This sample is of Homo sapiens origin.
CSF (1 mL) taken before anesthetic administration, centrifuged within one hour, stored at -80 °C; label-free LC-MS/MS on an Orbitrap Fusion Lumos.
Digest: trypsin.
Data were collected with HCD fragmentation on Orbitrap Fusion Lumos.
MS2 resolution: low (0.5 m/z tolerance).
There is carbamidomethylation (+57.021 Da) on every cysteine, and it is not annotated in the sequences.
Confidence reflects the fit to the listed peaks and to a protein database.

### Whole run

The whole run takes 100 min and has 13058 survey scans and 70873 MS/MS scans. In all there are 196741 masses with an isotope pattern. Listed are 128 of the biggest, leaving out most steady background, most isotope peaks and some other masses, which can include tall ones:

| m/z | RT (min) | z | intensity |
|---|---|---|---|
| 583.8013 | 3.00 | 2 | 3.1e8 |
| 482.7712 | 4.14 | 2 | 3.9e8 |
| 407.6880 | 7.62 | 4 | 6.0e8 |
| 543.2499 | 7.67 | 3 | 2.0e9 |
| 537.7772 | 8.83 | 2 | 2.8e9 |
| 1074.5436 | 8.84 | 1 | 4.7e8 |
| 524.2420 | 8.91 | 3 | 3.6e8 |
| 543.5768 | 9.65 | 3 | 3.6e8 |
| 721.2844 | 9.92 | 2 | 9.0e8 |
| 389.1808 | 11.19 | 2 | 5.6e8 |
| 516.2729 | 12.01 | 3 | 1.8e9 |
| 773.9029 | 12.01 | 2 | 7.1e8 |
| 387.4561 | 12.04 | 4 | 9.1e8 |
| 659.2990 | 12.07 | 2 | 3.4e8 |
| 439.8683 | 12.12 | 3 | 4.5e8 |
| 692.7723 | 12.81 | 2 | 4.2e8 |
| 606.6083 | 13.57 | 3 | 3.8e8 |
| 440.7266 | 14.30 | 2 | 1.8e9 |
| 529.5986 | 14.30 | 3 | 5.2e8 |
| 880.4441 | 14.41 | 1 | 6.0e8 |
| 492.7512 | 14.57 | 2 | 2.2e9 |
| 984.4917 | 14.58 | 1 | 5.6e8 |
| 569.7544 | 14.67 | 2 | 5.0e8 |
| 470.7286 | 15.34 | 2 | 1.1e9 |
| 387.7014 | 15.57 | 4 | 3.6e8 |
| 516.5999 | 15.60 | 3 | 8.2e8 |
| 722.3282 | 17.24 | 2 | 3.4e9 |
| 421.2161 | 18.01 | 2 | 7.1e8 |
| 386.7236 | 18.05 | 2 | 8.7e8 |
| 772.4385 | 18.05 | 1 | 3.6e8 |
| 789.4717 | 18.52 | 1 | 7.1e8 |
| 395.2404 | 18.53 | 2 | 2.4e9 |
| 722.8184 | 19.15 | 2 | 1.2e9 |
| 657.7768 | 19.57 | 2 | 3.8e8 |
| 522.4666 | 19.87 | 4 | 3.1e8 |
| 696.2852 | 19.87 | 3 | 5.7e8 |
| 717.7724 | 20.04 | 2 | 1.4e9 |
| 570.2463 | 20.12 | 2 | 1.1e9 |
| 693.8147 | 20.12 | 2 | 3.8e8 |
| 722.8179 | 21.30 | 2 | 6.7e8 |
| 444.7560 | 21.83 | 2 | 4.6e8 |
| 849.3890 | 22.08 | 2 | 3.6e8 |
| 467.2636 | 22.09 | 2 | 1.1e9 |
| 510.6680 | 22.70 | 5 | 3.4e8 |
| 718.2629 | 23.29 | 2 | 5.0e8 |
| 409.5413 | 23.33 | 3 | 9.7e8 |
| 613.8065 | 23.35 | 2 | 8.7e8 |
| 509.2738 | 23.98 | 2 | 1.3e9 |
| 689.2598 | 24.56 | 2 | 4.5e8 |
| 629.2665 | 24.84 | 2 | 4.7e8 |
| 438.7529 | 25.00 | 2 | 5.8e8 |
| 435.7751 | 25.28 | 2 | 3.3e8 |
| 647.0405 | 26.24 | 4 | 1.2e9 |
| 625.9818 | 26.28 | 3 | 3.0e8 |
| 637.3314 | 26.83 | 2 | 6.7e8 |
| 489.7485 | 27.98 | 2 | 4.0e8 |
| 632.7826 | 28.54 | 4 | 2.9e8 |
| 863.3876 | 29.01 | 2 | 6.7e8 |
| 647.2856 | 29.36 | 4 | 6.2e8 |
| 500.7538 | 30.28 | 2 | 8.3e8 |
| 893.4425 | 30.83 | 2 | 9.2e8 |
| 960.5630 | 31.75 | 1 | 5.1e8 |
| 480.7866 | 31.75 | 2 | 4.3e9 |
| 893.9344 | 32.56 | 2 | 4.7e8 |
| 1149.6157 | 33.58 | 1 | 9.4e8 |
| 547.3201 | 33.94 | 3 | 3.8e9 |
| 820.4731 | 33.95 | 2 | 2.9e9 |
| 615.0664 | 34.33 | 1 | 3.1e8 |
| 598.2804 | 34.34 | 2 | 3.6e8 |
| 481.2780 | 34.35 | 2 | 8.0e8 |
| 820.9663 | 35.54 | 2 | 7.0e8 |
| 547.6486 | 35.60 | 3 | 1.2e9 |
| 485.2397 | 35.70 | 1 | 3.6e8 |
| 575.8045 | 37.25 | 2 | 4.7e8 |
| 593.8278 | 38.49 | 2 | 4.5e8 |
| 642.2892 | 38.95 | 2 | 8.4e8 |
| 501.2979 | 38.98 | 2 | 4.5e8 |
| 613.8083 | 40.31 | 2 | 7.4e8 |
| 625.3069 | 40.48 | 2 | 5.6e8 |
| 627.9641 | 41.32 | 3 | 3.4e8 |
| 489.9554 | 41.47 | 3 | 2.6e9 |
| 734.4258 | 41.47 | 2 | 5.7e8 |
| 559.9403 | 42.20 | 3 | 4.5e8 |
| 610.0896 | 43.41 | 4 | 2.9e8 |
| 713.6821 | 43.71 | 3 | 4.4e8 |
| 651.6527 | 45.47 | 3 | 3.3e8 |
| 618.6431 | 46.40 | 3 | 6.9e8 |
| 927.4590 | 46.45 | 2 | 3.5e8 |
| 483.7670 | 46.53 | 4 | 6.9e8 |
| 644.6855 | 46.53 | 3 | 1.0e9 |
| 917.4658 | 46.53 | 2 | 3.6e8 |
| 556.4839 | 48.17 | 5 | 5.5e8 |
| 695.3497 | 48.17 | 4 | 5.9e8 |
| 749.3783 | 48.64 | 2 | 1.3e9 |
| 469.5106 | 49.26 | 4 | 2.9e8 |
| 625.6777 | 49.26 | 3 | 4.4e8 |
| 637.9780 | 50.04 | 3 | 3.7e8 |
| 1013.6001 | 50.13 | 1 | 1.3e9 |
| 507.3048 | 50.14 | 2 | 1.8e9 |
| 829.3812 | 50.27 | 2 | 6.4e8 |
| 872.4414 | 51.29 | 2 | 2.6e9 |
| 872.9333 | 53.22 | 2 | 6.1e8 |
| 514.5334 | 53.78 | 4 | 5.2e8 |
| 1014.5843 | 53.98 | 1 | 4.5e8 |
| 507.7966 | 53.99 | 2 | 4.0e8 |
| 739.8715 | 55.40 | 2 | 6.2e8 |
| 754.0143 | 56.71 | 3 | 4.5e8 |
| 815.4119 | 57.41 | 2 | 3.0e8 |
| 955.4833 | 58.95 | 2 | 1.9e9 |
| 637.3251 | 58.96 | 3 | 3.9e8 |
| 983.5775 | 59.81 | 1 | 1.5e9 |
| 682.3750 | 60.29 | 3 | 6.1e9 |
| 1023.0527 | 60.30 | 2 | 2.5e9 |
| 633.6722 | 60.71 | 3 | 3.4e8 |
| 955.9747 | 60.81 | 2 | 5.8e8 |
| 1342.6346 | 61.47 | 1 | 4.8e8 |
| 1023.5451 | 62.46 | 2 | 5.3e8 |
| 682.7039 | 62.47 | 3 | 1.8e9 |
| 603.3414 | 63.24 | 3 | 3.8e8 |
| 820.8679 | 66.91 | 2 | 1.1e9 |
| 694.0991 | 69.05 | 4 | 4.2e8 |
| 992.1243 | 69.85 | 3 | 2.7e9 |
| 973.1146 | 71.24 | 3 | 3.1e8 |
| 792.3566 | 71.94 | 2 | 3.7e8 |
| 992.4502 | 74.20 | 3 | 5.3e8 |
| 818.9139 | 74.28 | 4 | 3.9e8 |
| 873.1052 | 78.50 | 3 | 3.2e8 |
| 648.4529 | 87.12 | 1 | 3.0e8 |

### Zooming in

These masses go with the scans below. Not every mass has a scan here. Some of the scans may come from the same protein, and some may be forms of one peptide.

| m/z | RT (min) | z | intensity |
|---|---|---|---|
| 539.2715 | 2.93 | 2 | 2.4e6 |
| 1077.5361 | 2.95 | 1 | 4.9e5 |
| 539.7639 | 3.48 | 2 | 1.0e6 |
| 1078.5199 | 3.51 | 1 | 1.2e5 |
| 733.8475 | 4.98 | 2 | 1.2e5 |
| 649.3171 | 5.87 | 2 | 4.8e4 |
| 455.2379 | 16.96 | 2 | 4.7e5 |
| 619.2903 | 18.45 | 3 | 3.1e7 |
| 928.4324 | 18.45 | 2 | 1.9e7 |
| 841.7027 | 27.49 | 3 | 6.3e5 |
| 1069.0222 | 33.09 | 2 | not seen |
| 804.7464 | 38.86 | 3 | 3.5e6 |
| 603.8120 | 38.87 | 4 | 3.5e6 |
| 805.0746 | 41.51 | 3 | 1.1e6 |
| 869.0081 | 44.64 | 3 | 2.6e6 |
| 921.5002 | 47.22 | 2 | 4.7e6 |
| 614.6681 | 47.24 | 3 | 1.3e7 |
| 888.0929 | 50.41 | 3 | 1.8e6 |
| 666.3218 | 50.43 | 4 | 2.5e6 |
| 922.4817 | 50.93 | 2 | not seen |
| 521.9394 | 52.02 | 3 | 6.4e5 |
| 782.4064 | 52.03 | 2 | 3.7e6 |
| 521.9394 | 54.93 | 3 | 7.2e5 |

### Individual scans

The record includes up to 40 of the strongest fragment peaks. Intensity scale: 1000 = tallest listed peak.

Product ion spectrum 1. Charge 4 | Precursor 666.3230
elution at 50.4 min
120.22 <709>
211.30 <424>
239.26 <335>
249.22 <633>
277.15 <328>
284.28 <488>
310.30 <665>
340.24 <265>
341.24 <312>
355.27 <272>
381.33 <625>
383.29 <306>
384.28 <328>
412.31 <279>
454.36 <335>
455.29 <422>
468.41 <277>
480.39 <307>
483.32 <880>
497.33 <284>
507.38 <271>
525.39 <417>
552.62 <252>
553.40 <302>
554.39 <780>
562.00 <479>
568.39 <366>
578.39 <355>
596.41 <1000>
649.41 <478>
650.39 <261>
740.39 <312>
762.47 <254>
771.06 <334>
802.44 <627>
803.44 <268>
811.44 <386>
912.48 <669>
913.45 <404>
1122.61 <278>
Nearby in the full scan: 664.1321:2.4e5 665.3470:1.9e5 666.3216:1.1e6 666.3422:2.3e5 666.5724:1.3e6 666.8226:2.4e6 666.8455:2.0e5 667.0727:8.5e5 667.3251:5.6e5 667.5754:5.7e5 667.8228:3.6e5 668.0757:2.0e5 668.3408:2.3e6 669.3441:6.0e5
Rank 1: FQ(deam)DDPDGLHQLDGTPLTAEDIVHK, strong, 85%
Annotated peaks:
m/z 120.22: immonium F
m/z 912.48: y8
m/z 249.22: a2
m/z 284.28: y2
m/z 562.00: y10²⁺
m/z 913.45: y8 isotope
m/z 811.44: y7
m/z 771.06: b14²⁺
m/z 277.15: b2
m/z 740.39: y6
m/z 383.29: y3
m/z 1122.61: y10
m/z 507.38: b4

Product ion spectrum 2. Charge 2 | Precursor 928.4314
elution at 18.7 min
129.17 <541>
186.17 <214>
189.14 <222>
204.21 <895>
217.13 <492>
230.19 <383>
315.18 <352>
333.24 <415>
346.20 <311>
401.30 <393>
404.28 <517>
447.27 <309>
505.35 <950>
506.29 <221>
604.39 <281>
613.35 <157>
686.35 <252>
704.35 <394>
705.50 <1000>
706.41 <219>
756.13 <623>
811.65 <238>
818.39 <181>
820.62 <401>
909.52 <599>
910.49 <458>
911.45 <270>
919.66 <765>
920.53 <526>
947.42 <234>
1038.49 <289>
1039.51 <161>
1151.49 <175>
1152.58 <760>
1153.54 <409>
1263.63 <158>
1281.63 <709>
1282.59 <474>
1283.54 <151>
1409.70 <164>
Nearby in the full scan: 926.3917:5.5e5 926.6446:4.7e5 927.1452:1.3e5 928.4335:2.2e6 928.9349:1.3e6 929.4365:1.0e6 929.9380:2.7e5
Rank 1: SEETKENEGFTVTAEGK, very strong, 99%
Annotated peaks:
m/z 705.50: y7
m/z 505.35: y5
m/z 204.21: y2
m/z 919.66: prec-H2O²⁺
m/z 1152.58: y11
m/z 1281.63: y12
m/z 756.13: y14²⁺
m/z 909.52: y9
m/z 129.17: y1-H2O
m/z 404.28: y4
m/z 217.13: b2
m/z 1282.59: y12 isotope
m/z 333.24: y3
m/z 1153.54: y11 isotope
m/z 820.62: y15²⁺
m/z 704.35: b6
m/z 315.18: y3-H2O
m/z 346.20: b3
m/z 447.27: b4
m/z 1038.49: y10
m/z 604.39: y6
m/z 686.35: b6-H2O
m/z 811.65: y15-H2O²⁺
m/z 947.42: b8
m/z 189.14: a2
m/z 506.29: y5 isotope
m/z 706.41: y7 isotope
m/z 186.17: y2-H2O
m/z 818.39: b7
m/z 1151.49: b10
m/z 1409.70: y13
m/z 1039.51: y10 isotope
m/z 1263.63: y12-H2O

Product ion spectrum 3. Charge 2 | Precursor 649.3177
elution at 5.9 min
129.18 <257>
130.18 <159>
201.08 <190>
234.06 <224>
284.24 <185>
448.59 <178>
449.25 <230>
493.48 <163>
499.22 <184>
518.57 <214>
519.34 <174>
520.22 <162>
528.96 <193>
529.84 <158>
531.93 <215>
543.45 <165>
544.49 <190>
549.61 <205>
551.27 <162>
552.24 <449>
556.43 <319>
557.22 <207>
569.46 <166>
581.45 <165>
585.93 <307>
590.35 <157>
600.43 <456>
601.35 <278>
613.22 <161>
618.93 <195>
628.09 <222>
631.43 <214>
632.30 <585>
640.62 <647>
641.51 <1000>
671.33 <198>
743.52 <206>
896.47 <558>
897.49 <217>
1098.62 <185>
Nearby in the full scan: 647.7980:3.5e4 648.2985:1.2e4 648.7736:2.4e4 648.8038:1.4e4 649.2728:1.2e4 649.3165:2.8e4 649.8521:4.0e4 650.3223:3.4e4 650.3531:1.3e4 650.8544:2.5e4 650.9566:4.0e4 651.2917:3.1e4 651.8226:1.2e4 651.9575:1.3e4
Rank 1: no peptide assigned

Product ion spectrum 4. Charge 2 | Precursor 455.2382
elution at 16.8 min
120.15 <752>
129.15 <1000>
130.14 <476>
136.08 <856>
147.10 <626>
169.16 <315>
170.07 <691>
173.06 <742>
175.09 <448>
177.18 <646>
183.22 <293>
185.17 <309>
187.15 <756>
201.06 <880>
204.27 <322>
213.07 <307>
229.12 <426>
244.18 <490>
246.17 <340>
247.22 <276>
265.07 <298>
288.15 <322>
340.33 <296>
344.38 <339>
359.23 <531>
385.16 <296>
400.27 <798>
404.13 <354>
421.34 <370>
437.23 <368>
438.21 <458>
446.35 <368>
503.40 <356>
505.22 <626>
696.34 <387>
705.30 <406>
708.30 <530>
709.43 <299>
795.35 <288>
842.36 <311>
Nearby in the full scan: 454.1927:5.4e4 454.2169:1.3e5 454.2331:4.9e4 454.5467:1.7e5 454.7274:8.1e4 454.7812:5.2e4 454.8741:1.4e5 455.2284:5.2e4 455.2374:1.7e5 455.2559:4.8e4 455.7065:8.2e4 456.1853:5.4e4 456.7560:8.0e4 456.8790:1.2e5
Relative to scan 2, this peptide measures about 946.39 Da lighter. The peaks in common include scan 2's y2, y4, y5 and y7.
Rank 1: GFTVTAEGK, very strong, 99%
Annotated peaks:
m/z 129.15: y1-H2O
m/z 120.15: immonium F
m/z 177.18: a2
m/z 505.22: y5
m/z 147.10: y1
m/z 705.30: y7
m/z 446.35: prec-H2O²⁺
m/z 404.13: y4
m/z 288.15: b3-H2O
m/z 204.27: y2

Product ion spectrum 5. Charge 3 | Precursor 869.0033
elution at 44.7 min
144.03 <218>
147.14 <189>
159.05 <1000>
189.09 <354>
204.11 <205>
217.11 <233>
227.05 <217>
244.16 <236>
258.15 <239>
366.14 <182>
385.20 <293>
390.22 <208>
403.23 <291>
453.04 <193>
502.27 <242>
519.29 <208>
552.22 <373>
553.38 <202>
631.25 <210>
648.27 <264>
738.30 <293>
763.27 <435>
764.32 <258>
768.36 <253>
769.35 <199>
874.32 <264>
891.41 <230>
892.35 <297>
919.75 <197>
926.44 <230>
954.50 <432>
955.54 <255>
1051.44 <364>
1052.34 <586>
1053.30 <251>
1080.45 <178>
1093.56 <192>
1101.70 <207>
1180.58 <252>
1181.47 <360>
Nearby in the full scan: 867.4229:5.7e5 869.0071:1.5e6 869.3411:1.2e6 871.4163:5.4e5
Rank 1: DTWVEHWPEEDECQ(deam)DEENQ(deam)K, weak, 60%; DTWVEHWPEEDECQ(deam)DEEN(deam)QK, very weak, 15%
Positional isomers that this scan does not fully resolve.
Annotated peaks, assuming the first:
m/z 159.05: immonium W
m/z 1052.34: y8 or y16²⁺
m/z 763.27: y6
m/z 954.50: b7
m/z 1051.44: b8
m/z 1181.47: y9
m/z 189.09: a2
m/z 892.35: y7
m/z 403.23: b3
m/z 648.27: y5
m/z 874.32: y7-H2O
m/z 764.32: y6 isotope
m/z 955.54: b7 isotope
m/z 768.36: b6
m/z 1180.58: b9
m/z 502.27: b4
m/z 258.15: y2-H2O
m/z 217.11: b2
m/z 926.44: a7
m/z 631.25: b5
m/z 390.22: y3
m/z 519.29: y4
m/z 919.75: y14²⁺
m/z 147.14: y1

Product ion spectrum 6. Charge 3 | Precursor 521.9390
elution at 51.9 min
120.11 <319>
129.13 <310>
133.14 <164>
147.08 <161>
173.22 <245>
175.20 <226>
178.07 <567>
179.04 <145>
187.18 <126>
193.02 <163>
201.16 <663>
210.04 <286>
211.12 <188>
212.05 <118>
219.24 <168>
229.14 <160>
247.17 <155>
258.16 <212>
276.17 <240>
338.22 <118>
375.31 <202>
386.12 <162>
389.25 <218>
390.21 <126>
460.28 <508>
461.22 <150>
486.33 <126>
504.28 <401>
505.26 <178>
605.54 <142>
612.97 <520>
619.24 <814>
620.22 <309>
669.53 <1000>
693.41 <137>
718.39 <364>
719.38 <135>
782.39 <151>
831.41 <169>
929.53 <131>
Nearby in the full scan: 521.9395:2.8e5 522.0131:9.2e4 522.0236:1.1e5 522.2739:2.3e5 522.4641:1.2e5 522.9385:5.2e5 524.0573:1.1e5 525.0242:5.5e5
Rank 1: VTSLTACLVDQ(deam)SLR, very strong, 99%
Annotated peaks:
m/z 619.24: y5
m/z 201.16: b2
m/z 504.28: y4
m/z 718.39: y6
m/z 620.22: y5 isotope
m/z 173.22: a2
m/z 175.20: y1
m/z 375.31: y3
m/z 505.26: y4 isotope
m/z 831.41: y7
m/z 719.38: y6 isotope
m/z 486.33: y4-H2O

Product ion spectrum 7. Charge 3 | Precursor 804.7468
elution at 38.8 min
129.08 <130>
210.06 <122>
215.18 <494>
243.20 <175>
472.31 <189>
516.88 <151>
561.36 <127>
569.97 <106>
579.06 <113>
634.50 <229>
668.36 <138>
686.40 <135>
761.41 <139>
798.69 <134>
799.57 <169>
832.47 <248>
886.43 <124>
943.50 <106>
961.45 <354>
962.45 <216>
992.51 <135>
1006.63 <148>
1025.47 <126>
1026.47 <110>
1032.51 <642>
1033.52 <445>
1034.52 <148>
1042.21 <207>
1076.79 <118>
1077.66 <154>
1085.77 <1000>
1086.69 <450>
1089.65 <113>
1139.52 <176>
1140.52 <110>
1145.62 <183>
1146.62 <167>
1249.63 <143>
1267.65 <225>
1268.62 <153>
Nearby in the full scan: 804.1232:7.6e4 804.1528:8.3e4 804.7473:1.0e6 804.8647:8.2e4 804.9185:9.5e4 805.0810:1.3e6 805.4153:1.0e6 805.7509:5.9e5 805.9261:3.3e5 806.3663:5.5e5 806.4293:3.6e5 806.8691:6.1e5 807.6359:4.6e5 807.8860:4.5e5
Rank 1: ELSAERPLNEQIAEAEEDKIK, very strong, 99%
Annotated peaks:
m/z 1085.77: y19²⁺
m/z 1032.51: y9
m/z 215.18: a2
m/z 1033.52: y9 isotope
m/z 961.45: y8
m/z 832.47: y7
m/z 634.50: b11²⁺
m/z 1267.65: b11
m/z 962.45: y8 isotope
m/z 1042.21: y18²⁺
m/z 1145.62: y10
m/z 1139.52: b10
m/z 243.20: b2 or y2-NH3
m/z 1146.62: y10 isotope
m/z 1268.62: b11 isotope
m/z 516.88: y9²⁺
m/z 1006.63: y17²⁺
m/z 1249.63: b11-H2O
m/z 761.41: y6
m/z 668.36: b6-H2O
m/z 992.51: b9-H2O
m/z 686.40: b6
m/z 129.08: y1-H2O
m/z 561.36: b10-H2O²⁺
m/z 1076.79: y19-H2O²⁺ or b19²⁺
m/z 1140.52: b10 isotope
m/z 943.50: y8-H2O

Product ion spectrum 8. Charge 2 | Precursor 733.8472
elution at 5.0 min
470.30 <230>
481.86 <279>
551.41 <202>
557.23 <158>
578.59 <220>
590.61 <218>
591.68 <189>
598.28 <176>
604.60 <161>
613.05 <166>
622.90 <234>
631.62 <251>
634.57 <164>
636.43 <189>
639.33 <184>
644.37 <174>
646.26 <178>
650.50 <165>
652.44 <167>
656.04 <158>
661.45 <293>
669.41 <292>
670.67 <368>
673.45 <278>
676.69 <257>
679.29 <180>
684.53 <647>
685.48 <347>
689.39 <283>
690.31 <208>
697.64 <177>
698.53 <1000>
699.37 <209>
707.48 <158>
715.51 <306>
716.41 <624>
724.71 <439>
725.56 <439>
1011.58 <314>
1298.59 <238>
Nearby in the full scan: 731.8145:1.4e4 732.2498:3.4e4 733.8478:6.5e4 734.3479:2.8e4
Rank 1: APGTEGQQ(deam)QVHGEK, very weak, 15%; APGTEGQ(deam)QQVHGEK, very weak, 10%
Positional isomers that this scan does not fully resolve.
Annotated peaks, assuming the first:
m/z 698.53: y13²⁺
m/z 724.71: prec-H2O²⁺
m/z 1011.58: y9
m/z 1298.59: y12
m/z 470.30: y4
m/z 551.41: y5-H2O
m/z 697.64: y6

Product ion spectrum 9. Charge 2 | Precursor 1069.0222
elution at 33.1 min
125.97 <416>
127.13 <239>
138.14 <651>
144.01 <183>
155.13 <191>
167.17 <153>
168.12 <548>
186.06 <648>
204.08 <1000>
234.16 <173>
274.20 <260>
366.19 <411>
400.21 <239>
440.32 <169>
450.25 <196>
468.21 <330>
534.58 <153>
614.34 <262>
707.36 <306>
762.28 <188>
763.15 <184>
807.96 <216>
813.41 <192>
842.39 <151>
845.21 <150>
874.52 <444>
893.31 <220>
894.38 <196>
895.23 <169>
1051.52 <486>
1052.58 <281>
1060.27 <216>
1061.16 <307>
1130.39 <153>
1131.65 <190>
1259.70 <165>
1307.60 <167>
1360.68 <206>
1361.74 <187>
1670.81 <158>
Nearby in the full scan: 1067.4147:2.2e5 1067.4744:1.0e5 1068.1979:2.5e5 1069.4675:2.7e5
Rank 1: GPPSEPVLTQ(deam)TSEQAPSSAPR, strong, 85%
Annotated peaks:
m/z 468.21: b5
m/z 614.34: y6
m/z 1060.27: prec-H2O²⁺
m/z 1360.68: y13
m/z 450.25: b5-H2O
m/z 813.41: y8
m/z 155.13: b2
m/z 1361.74: y13 isotope
m/z 234.16: b3-H2O
m/z 440.32: a5
m/z 1307.60: b13-NH3
m/z 1259.70: y12
m/z 1130.39: y11

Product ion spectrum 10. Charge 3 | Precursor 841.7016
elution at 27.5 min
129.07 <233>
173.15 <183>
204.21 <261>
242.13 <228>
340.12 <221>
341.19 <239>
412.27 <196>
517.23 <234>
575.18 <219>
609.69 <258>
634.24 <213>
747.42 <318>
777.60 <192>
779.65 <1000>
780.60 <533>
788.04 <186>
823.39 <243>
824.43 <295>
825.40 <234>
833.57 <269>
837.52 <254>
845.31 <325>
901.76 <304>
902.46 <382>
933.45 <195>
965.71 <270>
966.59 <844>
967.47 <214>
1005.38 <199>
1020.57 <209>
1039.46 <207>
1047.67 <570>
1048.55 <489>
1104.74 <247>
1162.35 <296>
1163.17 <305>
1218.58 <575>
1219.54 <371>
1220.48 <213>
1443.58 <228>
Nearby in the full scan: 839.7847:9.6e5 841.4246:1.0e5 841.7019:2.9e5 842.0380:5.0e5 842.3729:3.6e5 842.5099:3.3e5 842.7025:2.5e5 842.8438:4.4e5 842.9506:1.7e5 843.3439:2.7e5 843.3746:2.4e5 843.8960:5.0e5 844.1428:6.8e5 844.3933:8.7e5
Rank 1: EANNYEEDPN(deam)KPTSWTENQAGK, moderate, 70%; EANN(deam)YEEDPNKPTSWTENQAGK, very weak, 15%; EAN(deam)NYEEDPNKPTSWTENQAGK, very weak, 10%
Positional isomers that this scan does not fully resolve.
Annotated peaks, assuming the first:
m/z 779.65: y14²⁺
m/z 966.59: y17²⁺
m/z 1218.58: y11
m/z 1047.67: y18²⁺
m/z 1219.54: y11 isotope
m/z 747.42: y7
m/z 901.76: y16²⁺
m/z 1162.35: y20²⁺
m/z 204.21: y2
m/z 609.69: y11²⁺
m/z 837.52: y15²⁺
m/z 517.23: y5
m/z 575.18: b5-NH3
m/z 1020.57: y9
m/z 1039.46: y18-NH3²⁺ or y18-H2O²⁺
m/z 412.27: b4-NH3
m/z 933.45: y8
m/z 173.15: a2

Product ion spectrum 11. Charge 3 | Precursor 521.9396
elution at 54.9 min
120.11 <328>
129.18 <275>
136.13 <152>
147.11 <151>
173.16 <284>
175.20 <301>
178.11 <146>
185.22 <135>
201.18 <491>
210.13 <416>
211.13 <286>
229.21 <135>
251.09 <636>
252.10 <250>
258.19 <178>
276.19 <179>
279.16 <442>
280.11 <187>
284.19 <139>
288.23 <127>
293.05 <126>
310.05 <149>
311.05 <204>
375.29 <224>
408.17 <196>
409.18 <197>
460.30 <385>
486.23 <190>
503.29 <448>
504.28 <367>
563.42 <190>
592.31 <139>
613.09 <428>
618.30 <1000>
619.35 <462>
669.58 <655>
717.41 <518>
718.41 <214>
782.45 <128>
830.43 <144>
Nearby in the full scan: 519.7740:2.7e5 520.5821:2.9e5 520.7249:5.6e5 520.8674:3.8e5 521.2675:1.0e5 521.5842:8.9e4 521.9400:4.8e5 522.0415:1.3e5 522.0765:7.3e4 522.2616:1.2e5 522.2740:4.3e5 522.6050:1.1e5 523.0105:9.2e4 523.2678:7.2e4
Rank 1: VTSLTACLVDQ(deam)SLR, very weak, 30%; VTSLTACLVDQSLR selected as M+1, very weak, 15%
Deamidation and a 13C precursor both add about 1 Da.
Annotated peaks, assuming the first:
m/z 201.18: b2
m/z 619.35: y5
m/z 504.28: y4
m/z 175.20: y1
m/z 173.16: a2
m/z 375.29: y3
m/z 718.41: y6
m/z 486.23: y4-H2O
m/z 288.23: y2 or b3

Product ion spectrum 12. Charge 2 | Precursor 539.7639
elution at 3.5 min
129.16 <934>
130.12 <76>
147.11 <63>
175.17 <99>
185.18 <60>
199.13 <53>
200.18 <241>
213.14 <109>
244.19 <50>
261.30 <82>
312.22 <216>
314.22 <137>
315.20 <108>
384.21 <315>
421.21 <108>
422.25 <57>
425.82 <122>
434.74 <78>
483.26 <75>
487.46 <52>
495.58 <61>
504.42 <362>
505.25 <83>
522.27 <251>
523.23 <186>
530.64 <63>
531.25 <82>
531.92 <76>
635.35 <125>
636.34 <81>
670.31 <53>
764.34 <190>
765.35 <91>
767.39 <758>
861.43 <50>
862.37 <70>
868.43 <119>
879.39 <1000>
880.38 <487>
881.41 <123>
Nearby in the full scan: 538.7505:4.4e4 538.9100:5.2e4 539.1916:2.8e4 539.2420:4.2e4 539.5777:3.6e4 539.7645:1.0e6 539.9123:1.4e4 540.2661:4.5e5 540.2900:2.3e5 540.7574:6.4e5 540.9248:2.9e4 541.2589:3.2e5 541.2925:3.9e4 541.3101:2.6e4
Rank 1: AKDQ(deam)LTCNK, strong, 90%; AKDQLTCN(deam)K, very weak, 5%
Positional isomers that this scan does not fully resolve.
Annotated peaks, assuming the first:
m/z 879.39: y7
m/z 129.16: y1-H2O
m/z 880.38: y7 isotope
m/z 504.42: y8²⁺
m/z 522.27: y4
m/z 200.18: b2
m/z 764.34: y6
m/z 635.35: y5
m/z 315.20: b3
m/z 421.21: y3
m/z 765.35: y6 isotope
m/z 261.30: y2
m/z 862.37: y7-NH3
m/z 147.11: y1
m/z 244.19: y2-NH3
m/z 861.43: y7-H2O

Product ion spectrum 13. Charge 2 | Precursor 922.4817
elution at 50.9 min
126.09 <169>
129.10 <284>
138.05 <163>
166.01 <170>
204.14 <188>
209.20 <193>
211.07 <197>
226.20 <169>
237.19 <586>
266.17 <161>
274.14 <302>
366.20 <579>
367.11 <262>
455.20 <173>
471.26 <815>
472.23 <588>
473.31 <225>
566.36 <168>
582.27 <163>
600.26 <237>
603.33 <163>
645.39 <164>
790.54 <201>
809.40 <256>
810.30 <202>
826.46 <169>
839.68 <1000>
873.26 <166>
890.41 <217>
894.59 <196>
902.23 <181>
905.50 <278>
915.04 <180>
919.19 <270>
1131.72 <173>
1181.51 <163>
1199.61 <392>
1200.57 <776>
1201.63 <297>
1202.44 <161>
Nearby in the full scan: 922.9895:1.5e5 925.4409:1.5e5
Rank 1: VHQ(deam)YFNVELIQ(deam)PGAVK, very strong, 98%
Annotated peaks:
m/z 471.26: y5
m/z 237.19: b2
m/z 366.20: b3
m/z 129.10: y1-H2O
m/z 809.40: y8-NH3
m/z 600.26: y6
m/z 790.54: b6
m/z 209.20: a2
m/z 1131.72: b9
m/z 826.46: y8
m/z 566.36: b9²⁺
m/z 873.26: y15²⁺
m/z 582.27: y6-H2O

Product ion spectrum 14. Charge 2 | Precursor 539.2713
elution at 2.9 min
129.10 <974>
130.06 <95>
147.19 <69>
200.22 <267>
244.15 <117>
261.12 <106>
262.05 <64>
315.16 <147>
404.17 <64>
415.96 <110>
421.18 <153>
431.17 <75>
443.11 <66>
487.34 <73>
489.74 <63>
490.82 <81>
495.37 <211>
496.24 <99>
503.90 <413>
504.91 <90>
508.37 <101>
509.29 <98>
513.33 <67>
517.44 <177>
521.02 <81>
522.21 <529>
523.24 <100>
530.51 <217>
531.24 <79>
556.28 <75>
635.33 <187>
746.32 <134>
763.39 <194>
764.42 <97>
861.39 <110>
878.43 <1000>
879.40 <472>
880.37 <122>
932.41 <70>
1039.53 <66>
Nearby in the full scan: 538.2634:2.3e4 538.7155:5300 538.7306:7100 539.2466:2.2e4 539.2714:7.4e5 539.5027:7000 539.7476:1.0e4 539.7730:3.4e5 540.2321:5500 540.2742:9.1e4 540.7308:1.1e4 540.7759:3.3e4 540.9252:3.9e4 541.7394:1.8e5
Compared with scan 12, the neutral mass is about 0.99 Da lighter. Recurring here: scan 12's b2, b3, y1, y2, y3, y4 and y5.
Rank 1: AKDQLTCNK, very strong, 99%
Annotated peaks:
m/z 878.43: y7
m/z 129.10: y1-H2O
m/z 522.21: y4
m/z 879.40: y7 isotope
m/z 503.90: y8²⁺
m/z 200.22: b2
m/z 530.51: prec-H2O²⁺
m/z 763.39: y6
m/z 635.33: y5
m/z 421.18: y3
m/z 315.16: b3
m/z 746.32: y6-NH3
m/z 244.15: y2-NH3
m/z 861.39: y7-NH3
m/z 261.12: y2
m/z 523.24: y4 isotope
m/z 764.42: y6 isotope
m/z 556.28: b5
m/z 147.19: y1
m/z 443.11: b4
m/z 404.17: y3-NH3

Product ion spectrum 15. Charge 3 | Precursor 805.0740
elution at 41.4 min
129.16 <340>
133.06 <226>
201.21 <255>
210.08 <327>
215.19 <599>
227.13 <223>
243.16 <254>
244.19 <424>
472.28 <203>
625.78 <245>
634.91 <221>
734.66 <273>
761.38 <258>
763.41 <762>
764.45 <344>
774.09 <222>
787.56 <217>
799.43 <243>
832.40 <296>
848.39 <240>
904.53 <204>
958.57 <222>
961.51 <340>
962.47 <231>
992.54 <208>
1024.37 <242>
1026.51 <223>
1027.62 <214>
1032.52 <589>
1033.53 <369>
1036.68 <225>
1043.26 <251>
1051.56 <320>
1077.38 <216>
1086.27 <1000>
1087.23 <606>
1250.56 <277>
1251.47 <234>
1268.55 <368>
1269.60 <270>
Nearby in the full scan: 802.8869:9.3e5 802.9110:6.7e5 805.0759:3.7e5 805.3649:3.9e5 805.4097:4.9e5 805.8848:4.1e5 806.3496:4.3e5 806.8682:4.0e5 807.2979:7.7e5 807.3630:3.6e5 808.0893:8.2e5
Compared with scan 7, the neutral mass is about 0.98 Da heavier. Shared peaks include that scan's b11²⁺, y6, y7, y8, y9 and y19²⁺.
Rank 1: ELSAERPLNEQ(deam)IAEAEEDKIK, moderate, 80%; ELSAERPLN(deam)EQIAEAEEDKIK, very weak, 5%
Positional isomers that this scan does not fully resolve.
Annotated peaks, assuming the first:
m/z 1086.27: y19²⁺
m/z 215.19: a2
m/z 1032.52: y9
m/z 1033.53: y9 isotope
m/z 1268.55: b11
m/z 129.16: y1-H2O
m/z 961.51: y8
m/z 832.40: y7
m/z 1250.56: b11-H2O
m/z 1269.60: b11 isotope
m/z 761.38: y6
m/z 201.21: b4²⁺
m/z 243.16: b2
m/z 625.78: b11-H2O²⁺
m/z 799.43: prec-H2O³⁺
m/z 1251.47: b11-H2O isotope
m/z 962.47: y8 isotope
m/z 634.91: b11²⁺
m/z 992.54: b9-H2O

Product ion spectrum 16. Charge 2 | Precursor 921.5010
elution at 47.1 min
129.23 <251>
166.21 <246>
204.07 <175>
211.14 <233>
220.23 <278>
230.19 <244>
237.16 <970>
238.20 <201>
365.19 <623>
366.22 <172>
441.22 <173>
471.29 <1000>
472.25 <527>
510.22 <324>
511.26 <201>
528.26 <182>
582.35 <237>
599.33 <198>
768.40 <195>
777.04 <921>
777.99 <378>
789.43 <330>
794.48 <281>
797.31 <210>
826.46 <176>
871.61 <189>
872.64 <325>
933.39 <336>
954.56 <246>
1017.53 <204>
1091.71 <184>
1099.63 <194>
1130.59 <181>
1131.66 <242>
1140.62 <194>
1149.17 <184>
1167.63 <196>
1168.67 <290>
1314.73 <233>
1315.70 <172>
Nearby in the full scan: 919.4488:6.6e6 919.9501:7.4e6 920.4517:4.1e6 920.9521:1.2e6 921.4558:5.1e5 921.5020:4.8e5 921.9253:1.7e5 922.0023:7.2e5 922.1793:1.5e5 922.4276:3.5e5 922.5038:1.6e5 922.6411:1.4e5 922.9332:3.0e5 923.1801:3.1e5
Rank 1: VHQYFNVELIQPGAVK, very strong, 99%
Annotated peaks:
m/z 471.29: y5
m/z 237.16: b2
m/z 365.19: b3
m/z 789.43: b6
m/z 510.22: b4-H2O
m/z 794.48: y14-H2O²⁺
m/z 954.56: y9
m/z 582.35: y6-NH3
m/z 1314.73: y12
m/z 1017.53: b8
m/z 599.33: y6
m/z 1167.63: y11
m/z 528.26: b4
m/z 1130.59: b9
m/z 366.22: b3 isotope
m/z 1315.70: y12 isotope

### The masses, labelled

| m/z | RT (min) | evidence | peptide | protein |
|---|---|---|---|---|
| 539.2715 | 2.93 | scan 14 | AKDQLTCNK | C3 |
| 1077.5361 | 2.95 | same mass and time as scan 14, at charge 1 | AKDQLTCNK | C3 |
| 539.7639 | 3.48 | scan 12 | AKDQ(deam)LTCNK (site uncertain) | C3 |
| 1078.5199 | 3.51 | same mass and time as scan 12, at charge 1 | AKDQ(deam)LTCNK (site uncertain) | C3 |
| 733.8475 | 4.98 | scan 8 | APGTEGQQ(deam)QVHGEK (only a guess) | FAIM2, if the peptide is right |
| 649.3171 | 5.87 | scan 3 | unknown | - |
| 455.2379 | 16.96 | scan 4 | GFTVTAEGK | C3 |
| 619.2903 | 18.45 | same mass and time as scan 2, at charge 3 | SEETKENEGFTVTAEGK | C3 |
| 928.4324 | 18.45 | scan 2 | SEETKENEGFTVTAEGK | C3 |
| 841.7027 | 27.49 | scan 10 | EANNYEEDPN(deam)KPTSWTENQAGK (site uncertain) | SCG3 |
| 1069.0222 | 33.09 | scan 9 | GPPSEPVLTQ(deam)TSEQAPSSAPR | PTPRD |
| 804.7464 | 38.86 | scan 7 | ELSAERPLNEQIAEAEEDKIK | SCG3 |
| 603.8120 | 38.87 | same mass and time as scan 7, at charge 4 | ELSAERPLNEQIAEAEEDKIK | SCG3 |
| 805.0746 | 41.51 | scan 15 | ELSAERPLNEQ(deam)IAEAEEDKIK (site uncertain) | SCG3 |
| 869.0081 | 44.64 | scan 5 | DTWVEHWPEEDECQ(deam)DEENQ(deam)K (uncertain) | C3, if the peptide is right |
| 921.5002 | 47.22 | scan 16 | VHQYFNVELIQPGAVK | C3 |
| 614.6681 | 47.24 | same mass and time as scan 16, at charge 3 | VHQYFNVELIQPGAVK | C3 |
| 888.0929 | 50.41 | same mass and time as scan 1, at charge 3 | FQ(deam)DDPDGLHQLDGTPLTAEDIVHK | SCG3 |
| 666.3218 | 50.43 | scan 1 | FQ(deam)DDPDGLHQLDGTPLTAEDIVHK | SCG3 |
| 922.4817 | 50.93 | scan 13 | VHQ(deam)YFNVELIQ(deam)PGAVK | C3 |
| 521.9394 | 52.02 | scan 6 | VTSLTACLVDQ(deam)SLR | THY1 |
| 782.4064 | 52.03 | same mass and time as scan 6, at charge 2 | VTSLTACLVDQ(deam)SLR | THY1 |
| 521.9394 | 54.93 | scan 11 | VTSLTACLVDQ(deam)SLR (only a guess) | THY1, if the peptide is right |

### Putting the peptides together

- Scans 1, 7, 10 and 15: 3 peptides of Secretogranin-3 (SCG3, Q8WXD2). These scans cover residues 35-55, 131-154 and 204-225 of its 468 residues.
- Scans 2, 4, 12, 13, 14 and 16: 4 peptides of Complement C3 (C3, P01024). These scans cover residues 1321-1337, 1352-1360 and 1463-1478 of its 1663 residues. Scan 5 may belong here too.